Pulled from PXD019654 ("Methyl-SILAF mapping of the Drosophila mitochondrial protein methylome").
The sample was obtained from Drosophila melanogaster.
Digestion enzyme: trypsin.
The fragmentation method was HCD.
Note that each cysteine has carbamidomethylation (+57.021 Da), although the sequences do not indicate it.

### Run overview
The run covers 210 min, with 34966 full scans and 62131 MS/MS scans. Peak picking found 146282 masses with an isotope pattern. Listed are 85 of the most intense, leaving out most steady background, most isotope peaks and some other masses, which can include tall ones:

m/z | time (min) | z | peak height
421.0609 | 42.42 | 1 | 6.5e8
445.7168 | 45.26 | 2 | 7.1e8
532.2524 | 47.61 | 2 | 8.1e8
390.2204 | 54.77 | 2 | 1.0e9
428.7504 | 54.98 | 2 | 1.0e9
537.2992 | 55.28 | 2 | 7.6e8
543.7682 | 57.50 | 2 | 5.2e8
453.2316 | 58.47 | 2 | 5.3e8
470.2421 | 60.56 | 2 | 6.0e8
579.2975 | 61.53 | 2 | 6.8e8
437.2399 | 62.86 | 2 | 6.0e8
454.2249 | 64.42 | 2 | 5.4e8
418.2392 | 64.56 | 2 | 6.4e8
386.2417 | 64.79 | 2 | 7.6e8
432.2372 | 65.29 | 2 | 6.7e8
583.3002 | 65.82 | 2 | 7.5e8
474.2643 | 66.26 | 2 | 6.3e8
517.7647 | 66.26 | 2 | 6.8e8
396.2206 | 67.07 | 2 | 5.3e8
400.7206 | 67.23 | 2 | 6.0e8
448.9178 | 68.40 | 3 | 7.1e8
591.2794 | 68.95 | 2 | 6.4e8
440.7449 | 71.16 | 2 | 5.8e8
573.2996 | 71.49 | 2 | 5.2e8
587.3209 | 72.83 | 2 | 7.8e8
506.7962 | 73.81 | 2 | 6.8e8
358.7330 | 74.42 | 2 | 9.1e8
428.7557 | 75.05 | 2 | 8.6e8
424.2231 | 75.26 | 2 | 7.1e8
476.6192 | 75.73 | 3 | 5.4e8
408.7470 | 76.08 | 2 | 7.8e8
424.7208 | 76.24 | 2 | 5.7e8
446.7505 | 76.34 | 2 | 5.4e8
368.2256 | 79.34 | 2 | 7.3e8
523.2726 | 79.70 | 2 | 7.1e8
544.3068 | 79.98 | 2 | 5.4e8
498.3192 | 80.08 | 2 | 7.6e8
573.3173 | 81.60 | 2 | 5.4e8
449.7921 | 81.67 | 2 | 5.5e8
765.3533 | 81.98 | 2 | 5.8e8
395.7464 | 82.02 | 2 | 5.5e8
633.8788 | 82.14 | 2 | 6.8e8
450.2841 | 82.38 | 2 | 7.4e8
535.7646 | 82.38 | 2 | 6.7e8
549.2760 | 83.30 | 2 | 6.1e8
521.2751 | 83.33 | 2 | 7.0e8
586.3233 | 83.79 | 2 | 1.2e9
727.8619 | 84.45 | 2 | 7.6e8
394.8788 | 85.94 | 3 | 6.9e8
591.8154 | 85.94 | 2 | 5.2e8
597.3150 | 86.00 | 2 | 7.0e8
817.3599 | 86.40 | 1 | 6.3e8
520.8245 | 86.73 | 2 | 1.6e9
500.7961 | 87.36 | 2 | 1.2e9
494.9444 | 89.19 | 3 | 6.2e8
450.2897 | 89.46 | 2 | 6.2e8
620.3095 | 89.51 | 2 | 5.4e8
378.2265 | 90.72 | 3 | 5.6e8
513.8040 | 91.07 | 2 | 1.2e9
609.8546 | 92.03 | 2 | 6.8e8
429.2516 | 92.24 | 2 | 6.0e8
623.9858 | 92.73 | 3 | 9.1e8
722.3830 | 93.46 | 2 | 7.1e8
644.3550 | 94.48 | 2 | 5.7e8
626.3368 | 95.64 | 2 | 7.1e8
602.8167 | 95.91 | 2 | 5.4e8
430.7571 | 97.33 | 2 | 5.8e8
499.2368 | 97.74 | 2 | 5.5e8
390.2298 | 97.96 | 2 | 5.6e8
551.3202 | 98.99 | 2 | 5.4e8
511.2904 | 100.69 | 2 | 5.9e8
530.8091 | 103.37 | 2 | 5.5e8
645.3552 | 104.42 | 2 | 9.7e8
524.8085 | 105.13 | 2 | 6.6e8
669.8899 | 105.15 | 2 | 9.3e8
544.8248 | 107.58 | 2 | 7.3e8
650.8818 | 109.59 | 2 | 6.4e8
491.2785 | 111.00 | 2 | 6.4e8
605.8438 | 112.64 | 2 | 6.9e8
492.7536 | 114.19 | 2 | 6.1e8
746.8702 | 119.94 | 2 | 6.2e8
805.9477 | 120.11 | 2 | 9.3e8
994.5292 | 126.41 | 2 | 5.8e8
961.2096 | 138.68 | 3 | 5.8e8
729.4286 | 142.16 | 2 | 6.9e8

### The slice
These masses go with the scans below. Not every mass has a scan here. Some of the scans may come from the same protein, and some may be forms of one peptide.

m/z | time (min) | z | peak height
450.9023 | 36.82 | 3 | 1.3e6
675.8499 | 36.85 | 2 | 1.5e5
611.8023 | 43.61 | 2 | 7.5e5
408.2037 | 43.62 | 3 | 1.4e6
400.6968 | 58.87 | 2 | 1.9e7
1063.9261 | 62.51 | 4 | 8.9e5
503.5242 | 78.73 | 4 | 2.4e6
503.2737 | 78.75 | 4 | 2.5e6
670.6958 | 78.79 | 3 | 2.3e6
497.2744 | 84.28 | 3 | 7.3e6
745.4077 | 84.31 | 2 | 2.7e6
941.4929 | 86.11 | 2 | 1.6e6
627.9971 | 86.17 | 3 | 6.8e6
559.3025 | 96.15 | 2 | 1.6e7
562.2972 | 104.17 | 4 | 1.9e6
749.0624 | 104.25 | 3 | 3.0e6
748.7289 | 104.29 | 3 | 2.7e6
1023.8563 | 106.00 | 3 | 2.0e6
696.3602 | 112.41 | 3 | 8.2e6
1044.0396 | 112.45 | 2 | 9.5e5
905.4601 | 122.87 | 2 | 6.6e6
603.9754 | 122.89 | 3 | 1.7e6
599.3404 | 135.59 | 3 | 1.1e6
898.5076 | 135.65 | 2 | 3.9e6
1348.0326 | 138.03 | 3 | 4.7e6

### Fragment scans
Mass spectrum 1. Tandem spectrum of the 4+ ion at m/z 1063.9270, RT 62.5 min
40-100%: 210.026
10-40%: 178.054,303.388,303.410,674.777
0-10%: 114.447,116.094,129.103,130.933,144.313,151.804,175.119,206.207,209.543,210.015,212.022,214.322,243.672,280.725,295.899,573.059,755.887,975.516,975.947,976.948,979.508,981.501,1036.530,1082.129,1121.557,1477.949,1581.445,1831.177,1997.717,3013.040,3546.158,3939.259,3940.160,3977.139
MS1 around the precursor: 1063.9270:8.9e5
Peak assignments: none
Proposed sequence: no reliable match

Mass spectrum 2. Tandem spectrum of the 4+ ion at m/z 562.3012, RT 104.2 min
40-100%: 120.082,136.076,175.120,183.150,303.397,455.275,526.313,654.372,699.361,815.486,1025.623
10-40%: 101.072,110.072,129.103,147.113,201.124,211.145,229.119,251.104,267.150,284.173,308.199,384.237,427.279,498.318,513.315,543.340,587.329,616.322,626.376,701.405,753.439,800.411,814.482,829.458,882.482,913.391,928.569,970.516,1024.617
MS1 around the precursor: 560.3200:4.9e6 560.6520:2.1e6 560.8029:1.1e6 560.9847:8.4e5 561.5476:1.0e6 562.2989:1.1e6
Peak assignments:
101.072  Imm-Q
110.072  Imm-H
120.082  Imm-F
129.103  y1-H2O
136.076  Imm-Y
147.113  y1
201.124  internal-VE-CO
229.119  internal-VE
267.150  y2-NH3
284.173  y2
384.237  b3
427.279  a4
455.275  b4
498.318  a5
526.313  b5
626.376  a6
654.372  b6
699.361  y6
753.439  b7
800.411  y7
882.482  b8
970.516  y9
Proposed sequence: RLNAAQVELDYGLTPGNFHK at M+3
Conf.: 99%
From: Guanylate kinase (oya, Q9VTB3)

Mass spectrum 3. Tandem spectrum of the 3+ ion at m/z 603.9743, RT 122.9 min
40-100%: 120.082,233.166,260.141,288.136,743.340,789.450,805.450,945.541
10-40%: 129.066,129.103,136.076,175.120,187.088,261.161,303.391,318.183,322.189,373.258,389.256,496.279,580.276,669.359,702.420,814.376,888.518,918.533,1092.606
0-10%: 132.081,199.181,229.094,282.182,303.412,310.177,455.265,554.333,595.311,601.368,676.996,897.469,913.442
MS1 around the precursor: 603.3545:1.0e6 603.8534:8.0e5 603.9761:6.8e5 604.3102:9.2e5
Peak assignments:
120.082  Imm-F
136.076  Imm-Y
175.120  y1
199.181  a2
322.189  y2
455.265  b4
554.333  b5
580.276  y4
669.359  b6
743.340  y5
814.376  y6
897.469  b8
913.442  y7
Proposed sequence: IINNVDIDVAYEEFR
Conf.: 99%
From: Guanylate kinase (oya, Q9VTB3)
Further peaks fit a co-eluting peptide: LFGVSTLDVVR, charge 2, m/z 603.35; its peaks: b2 261.161, b3 318.183, y3 373.258, y5 601.368, y6 702.420, y7 789.450, y8 888.518, y9 945.541, y10 1092.606

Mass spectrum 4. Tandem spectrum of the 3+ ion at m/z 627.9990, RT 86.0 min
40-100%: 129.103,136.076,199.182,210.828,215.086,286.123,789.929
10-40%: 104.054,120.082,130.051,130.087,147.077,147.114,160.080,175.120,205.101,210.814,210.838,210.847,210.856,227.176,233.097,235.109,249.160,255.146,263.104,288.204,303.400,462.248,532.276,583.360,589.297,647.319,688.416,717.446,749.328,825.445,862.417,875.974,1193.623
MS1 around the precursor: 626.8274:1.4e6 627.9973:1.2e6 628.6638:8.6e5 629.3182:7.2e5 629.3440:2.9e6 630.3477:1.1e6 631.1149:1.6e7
Peak assignments:
104.054  Imm-M
129.103  y1-H2O
130.087  y1-NH3
147.114  y1
205.101  a2
215.086  b2-H2O
233.097  b2
286.123  b3-H2O
532.276  y6
589.297  y7
749.328  y8
789.929  y16 2+
825.445  y17 2+
862.417  y9
875.974  y18 2+
Proposed sequence: MTAPGPRPLVLCGPSGSGK
Conf.: 90%
From: Guanylate kinase (oya, Q9VTB3)

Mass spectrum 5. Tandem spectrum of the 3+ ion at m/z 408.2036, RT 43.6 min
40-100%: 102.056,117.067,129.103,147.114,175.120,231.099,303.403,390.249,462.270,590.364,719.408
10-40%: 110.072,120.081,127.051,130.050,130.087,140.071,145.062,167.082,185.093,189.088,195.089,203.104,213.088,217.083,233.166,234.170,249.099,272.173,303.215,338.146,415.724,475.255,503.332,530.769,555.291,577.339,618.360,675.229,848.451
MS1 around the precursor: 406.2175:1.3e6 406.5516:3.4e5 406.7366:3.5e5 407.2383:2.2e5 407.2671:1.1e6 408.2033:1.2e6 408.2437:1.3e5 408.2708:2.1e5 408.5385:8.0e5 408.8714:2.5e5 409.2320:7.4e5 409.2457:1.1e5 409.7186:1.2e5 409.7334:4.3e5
Peak assignments:
102.056  Imm-E
117.067  a2
127.051  b2-H2O
145.062  b2
175.120  y1
189.088  internal-SE-CO
203.104  internal-ET-CO
213.088  internal-ET-H2O
217.083  internal-SE
231.099  internal-ET
303.215  y2
390.249  y3
415.724  y7-H2O 2+
475.255  y8 2+
503.332  y4
530.769  y9-H2O 2+
590.364  y5
719.408  y6
848.451  y7
Proposed sequence: GSETEESLSKR
Conf.: 99%
From: Guanylate kinase (oya, Q9VTB3)

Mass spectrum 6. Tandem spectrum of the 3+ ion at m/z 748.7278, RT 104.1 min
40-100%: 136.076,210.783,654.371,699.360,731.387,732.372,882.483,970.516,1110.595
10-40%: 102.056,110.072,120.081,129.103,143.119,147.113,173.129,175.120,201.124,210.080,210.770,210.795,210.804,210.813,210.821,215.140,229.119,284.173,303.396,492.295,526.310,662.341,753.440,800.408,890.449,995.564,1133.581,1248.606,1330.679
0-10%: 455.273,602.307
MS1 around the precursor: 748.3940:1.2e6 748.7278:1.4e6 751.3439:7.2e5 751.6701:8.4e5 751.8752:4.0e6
Peak assignments:
102.056  Imm-E
110.072  Imm-H
120.081  Imm-F
129.103  y1-H2O
136.076  Imm-Y
147.113  y1
201.124  internal-VE-CO
215.140  internal-LT
229.119  internal-VE
284.173  y2
455.273  b4
526.310  b5
602.307  y5
654.371  b6
699.360  y6
753.440  b7
800.408  y7
882.483  b8
970.516  y9
995.564  b9
1110.595  b10
1133.581  y10
1248.606  y11
1330.679  b12
Proposed sequence: RLNAAQVELDYGLTPGNFHK at M+1
Conf.: 99%
From: Guanylate kinase (oya, Q9VTB3)

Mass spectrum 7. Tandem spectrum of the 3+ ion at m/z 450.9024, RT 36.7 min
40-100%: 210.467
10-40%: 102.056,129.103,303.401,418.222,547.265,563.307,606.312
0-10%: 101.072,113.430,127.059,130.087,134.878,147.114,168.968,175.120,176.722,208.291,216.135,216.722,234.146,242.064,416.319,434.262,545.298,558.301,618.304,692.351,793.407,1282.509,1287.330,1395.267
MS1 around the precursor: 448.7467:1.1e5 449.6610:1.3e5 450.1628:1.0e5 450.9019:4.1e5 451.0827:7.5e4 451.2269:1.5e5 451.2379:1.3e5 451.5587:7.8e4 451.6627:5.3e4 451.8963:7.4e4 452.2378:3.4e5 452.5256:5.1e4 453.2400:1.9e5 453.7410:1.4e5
Peak assignments:
102.056  Imm-E
129.103  y1-H2O
130.087  y1-NH3
147.114  y1
216.135  y2-H2O
234.146  y2
434.262  y4
545.298  y5-H2O
558.301  b5
563.307  y5
692.351  y6
793.407  y7
Proposed sequence: KRGSETEESLSK
Conf.: 99%
From: Guanylate kinase (oya, Q9VTB3)

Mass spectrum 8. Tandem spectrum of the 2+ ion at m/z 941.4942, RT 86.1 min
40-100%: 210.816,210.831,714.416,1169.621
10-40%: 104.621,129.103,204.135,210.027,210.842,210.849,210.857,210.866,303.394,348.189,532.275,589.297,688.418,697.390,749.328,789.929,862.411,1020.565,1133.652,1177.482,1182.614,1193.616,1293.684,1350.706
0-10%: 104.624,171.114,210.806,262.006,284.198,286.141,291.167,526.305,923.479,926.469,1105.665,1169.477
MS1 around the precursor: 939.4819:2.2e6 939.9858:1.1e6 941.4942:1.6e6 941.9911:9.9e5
The same neutral mass as scan 4, in a different charge state and at about the same time. The peaks in common include that scan's y6, y7, y8, y9 and y16 2+.
Peak assignments:
129.103  y1-H2O
204.135  y2
291.167  y3
348.189  y4
532.275  y6
589.297  y7
749.328  y8
789.929  y16 2+
862.411  y9
1020.565  b10
1105.665  a11
1133.652  b11
1293.684  b12
1350.706  b13
Proposed sequence: MTAPGPRPLVLCGPSGSGK
Conf.: 90%
From: Guanylate kinase (oya, Q9VTB3)

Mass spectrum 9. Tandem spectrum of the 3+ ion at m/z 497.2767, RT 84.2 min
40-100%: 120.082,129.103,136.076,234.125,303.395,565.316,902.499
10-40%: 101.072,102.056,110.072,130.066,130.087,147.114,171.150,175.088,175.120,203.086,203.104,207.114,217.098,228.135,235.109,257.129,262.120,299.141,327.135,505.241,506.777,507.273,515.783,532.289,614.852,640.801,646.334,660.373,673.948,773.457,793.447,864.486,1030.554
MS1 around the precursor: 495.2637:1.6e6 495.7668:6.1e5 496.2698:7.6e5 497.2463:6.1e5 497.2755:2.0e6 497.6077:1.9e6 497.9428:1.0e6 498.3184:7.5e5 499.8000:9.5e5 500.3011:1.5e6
Peak assignments:
101.072  Imm-Q
102.056  Imm-E
120.082  Imm-F
129.103  y1-H2O
130.087  y1-NH3
147.114  y1
228.135  internal-VQ
234.125  a2
262.120  b2
506.777  y8-H2O 2+
507.273  y8-NH3 2+
515.783  y8 2+
565.316  y9 2+
614.852  y10 2+
660.373  y5
773.457  y6
902.499  y7
1030.554  y8
Proposed sequence: NFVVQELKEQQK
Conf.: 99%
From: Guanylate kinase (oya, Q9VTB3)

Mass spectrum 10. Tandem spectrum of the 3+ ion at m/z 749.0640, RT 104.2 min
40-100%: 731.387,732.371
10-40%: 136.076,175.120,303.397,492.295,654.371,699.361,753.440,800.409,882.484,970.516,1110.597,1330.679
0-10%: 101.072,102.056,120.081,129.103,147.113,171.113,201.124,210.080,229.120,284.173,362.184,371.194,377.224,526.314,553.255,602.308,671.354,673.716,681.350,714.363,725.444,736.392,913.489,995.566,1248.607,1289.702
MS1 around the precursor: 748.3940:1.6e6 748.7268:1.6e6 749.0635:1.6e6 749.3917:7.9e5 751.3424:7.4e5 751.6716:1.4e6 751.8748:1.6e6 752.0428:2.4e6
Peak assignments:
101.072  Imm-Q
102.056  Imm-E
120.081  Imm-F
129.103  y1-H2O
136.076  Imm-Y
147.113  y1
171.113  internal-GL
201.124  internal-VE-CO
229.120  internal-VE
284.173  y2
377.224  b7 2+
526.314  b5
553.255  internal-PGNFH
602.308  y5
654.371  b6
681.350  y12 2+
699.361  y6
725.444  a7
753.440  b7
800.409  y7
882.484  b8
913.489  y8
970.516  y9
995.566  b9
1110.597  b10
1248.607  y11
1330.679  b12
Proposed sequence: RLNAAQVELDYGLTPGNFHK at M+2
Conf.: 99%
From: Guanylate kinase (oya, Q9VTB3)

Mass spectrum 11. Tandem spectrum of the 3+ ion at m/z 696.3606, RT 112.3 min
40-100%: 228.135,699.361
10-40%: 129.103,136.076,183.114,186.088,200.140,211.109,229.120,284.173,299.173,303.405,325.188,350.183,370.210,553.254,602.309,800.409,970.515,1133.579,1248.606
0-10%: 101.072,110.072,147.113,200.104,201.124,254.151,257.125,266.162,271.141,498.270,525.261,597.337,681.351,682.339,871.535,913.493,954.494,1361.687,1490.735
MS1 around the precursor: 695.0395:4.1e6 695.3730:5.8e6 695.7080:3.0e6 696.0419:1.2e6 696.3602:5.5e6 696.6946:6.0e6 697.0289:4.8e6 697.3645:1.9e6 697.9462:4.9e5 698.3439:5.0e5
Peak assignments:
101.072  Imm-Q
110.072  Imm-H
129.103  y1-H2O
136.076  Imm-Y
147.113  y1
186.088  internal-NA
200.104  internal-AQ
200.140  a2
201.124  internal-VE-CO
211.109  b2-NH3
228.135  b2
229.120  internal-VE
257.125  internal-NAA
266.162  y2-H2O
271.141  internal-AAQ
284.173  y2
299.173  b3
350.183  y6 2+
370.210  b4
498.270  b5
553.254  internal-PGNFH
597.337  b6
602.309  y5
681.351  y12 2+
682.339  y6-NH3
699.361  y6
800.409  y7
913.493  y8
954.494  b9
970.515  y9
1133.579  y10
1248.606  y11
1361.687  y12
1490.735  y13
Proposed sequence: LNAAQVELDYGLTPGNFHK
Conf.: 99%
From: Guanylate kinase (oya, Q9VTB3)

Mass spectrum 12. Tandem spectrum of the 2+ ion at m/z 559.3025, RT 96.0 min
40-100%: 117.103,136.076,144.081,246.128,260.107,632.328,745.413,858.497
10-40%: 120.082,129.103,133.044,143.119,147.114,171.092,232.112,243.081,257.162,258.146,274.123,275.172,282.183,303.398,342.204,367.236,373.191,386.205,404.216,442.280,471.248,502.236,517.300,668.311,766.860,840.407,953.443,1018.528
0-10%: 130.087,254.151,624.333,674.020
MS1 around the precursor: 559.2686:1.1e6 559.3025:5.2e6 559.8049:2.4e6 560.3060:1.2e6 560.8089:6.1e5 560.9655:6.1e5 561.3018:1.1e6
Peak assignments:
129.103  y1-H2O
130.087  y1-NH3
133.044  Imm-C(cam)
147.114  y1
232.112  a2
246.128  internal-CI-CO
257.162  y2-H2O
258.146  y2-NH3
260.107  b2
274.123  internal-CI
275.172  y2
342.204  internal-ILD
373.191  b3
386.205  y3-H2O
404.216  y3
471.248  internal-LDIE
502.236  internal-CILD
517.300  y4
632.328  y5
745.413  y6
858.497  y7
1018.528  y8
Proposed sequence: VCILDIEQK
Conf.: 99%
From: Guanylate kinase (oya, Q9VTB3)

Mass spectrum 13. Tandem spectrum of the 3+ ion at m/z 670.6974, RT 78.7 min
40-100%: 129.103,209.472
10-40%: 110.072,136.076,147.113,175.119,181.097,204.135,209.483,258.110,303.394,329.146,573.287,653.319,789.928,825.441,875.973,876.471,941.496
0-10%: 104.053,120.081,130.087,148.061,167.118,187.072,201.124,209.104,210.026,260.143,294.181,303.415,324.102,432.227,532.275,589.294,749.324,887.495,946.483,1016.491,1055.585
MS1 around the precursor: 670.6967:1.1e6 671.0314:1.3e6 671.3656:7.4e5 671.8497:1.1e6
Compared with scan 4, the neutral mass is about 128.10 Da heavier. Recurring here: that scan's y1, y6, y7, y8, y16 2+, y17 2+ and y18 2+.
Peak assignments:
104.053  Imm-M
129.103  y1-H2O
130.087  y1-NH3
147.113  y1
181.097  b3 2+
204.135  y2
260.143  b2
329.146  internal-PSGS
432.227  b4
532.275  y6
589.294  y7
749.324  y8
789.928  y16 2+
825.441  y17 2+
875.973  y18 2+
876.471  y18 2+ M+1
941.496  y19 2+
Proposed sequence: KMTAPGPRPLVLCGPSGSGK
Conf.: 90%
From: Guanylate kinase (oya, Q9VTB3)

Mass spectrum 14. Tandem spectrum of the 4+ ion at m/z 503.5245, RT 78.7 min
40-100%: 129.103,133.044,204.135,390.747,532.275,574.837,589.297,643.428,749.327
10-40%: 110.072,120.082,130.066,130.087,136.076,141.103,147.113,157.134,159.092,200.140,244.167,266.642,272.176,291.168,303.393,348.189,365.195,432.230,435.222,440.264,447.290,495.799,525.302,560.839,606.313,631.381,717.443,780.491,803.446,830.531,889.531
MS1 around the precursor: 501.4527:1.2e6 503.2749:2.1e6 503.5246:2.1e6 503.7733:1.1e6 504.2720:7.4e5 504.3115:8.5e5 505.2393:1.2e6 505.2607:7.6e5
Peak assignments:
129.103  y1-H2O
130.087  y1-NH3
133.044  Imm-C(cam)
147.113  y1
204.135  y2
266.642  y6 2+
291.168  y3
348.189  y4
432.230  b4
435.222  y5
525.302  b10 2+
532.275  y6
574.837  b11 2+
589.297  y7
631.381  b12 2+
749.327  y8
Proposed sequence: KMTAPGPRPLVLCGPSGSGK at M+1
Conf.: 99%
From: Guanylate kinase (oya, Q9VTB3)

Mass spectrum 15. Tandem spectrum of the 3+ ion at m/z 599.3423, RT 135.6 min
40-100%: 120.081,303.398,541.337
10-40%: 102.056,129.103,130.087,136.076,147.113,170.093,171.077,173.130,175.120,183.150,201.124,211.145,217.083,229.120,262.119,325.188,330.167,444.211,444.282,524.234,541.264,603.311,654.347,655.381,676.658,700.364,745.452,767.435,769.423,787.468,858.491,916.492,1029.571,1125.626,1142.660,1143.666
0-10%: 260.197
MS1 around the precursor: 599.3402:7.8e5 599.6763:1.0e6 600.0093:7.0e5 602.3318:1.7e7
Peak assignments:
120.081  Imm-F
129.103  y1-H2O
130.087  y1-NH3
147.113  y1
173.130  internal-SI-CO
183.150  internal-PI-CO
201.124  internal-SI
211.145  internal-PI
217.083  b2
229.120  internal-DL
260.197  y2
262.119  internal-FN
325.188  internal-LNP
330.167  b3
444.211  b4
444.282  y4
524.234  b5-NH3
541.264  b5
541.337  y5
654.347  b6
655.381  y6
767.435  b7
769.423  y7
916.492  y8
1029.571  y9
1125.626  y10-NH3
1142.660  y10
1143.666  y10 M+1
Proposed sequence: TDLNPILIFNNPPSIK
Conf.: 99%
From: Guanylate kinase (oya, Q9VTB3)

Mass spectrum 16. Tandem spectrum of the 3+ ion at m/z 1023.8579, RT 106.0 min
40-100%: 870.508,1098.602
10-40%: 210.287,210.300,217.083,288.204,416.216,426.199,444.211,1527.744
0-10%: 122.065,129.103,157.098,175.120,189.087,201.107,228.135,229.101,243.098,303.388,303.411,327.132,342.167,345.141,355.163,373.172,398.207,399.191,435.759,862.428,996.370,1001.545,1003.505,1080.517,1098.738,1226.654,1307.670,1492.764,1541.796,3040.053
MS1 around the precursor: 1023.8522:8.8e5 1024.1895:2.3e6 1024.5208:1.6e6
Peak assignments: none
Proposed sequence: unknown

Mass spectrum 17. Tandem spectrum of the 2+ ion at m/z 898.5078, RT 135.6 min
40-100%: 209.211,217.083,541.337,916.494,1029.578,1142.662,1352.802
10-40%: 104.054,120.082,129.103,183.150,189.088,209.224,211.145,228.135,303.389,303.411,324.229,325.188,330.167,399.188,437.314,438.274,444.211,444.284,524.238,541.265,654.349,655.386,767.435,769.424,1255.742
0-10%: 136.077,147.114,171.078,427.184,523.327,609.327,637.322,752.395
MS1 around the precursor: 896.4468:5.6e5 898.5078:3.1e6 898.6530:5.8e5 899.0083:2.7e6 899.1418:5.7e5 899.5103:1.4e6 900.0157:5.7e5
The same neutral mass as scan 15, in a different charge state and at about the same time. Shared peaks include scan 15's y1, y4, y5, y6, y7, y8, y9 and y10.
Peak assignments:
120.082  Imm-F
129.103  y1-H2O
147.114  y1
183.150  internal-PI-CO
189.088  a2
211.145  internal-PI
217.083  b2
228.135  internal-LN
324.229  internal-PIL
325.188  internal-LNP
330.167  b3
427.184  b4-NH3
437.314  internal-PILI
438.274  internal-LNPI
444.211  b4
444.284  y4
523.327  y5-H2O
524.238  b5-NH3
541.265  b5
541.337  y5
637.322  b6-NH3
654.349  b6
655.386  y6
752.395  y7-NH3
767.435  b7
769.424  y7
916.494  y8
1029.578  y9
1142.662  y10
1255.742  y11
1352.802  y12
Proposed sequence: TDLNPILIFNNPPSIK
Conf.: 99%
From: Guanylate kinase (oya, Q9VTB3)

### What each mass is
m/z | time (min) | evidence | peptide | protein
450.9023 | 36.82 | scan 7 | KRGSETEESLSK | oya
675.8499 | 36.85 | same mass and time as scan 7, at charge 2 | KRGSETEESLSK | oya
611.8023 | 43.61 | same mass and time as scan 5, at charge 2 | GSETEESLSKR | oya
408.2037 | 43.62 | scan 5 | GSETEESLSKR | oya
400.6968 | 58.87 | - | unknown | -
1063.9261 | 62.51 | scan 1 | unknown | -
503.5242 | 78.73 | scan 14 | KMTAPGPRPLVLCGPSGSGK at M+1 | oya
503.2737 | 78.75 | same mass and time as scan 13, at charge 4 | KMTAPGPRPLVLCGPSGSGK | oya
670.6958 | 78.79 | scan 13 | KMTAPGPRPLVLCGPSGSGK | oya
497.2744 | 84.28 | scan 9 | NFVVQELKEQQK | oya
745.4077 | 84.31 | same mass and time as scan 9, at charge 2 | NFVVQELKEQQK | oya
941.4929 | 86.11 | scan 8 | MTAPGPRPLVLCGPSGSGK | oya
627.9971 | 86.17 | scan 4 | MTAPGPRPLVLCGPSGSGK | oya
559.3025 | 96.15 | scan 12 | VCILDIEQK | oya
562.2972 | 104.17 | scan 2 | RLNAAQVELDYGLTPGNFHK at M+3 | oya
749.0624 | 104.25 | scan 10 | RLNAAQVELDYGLTPGNFHK at M+2 | oya
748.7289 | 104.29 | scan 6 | RLNAAQVELDYGLTPGNFHK at M+1 | oya
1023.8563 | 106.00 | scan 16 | unknown | -
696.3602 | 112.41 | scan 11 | LNAAQVELDYGLTPGNFHK | oya
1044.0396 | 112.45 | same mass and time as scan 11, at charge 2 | LNAAQVELDYGLTPGNFHK | oya
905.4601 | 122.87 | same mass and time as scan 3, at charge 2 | IINNVDIDVAYEEFR | oya
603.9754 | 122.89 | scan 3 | IINNVDIDVAYEEFR | oya
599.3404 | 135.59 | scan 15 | TDLNPILIFNNPPSIK | oya
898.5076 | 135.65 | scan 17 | TDLNPILIFNNPPSIK | oya
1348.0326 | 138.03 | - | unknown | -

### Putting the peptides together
- Scans 2, 3, 4, 5, 6, 7, 8, 9, 10, 11, 12, 13, 14, 15 and 17: 10 peptides of Guanylate kinase (oya, Q9VTB3). These scans cover residues 29-48, 128-136, 144-159 and 167-225 of its 233 residues.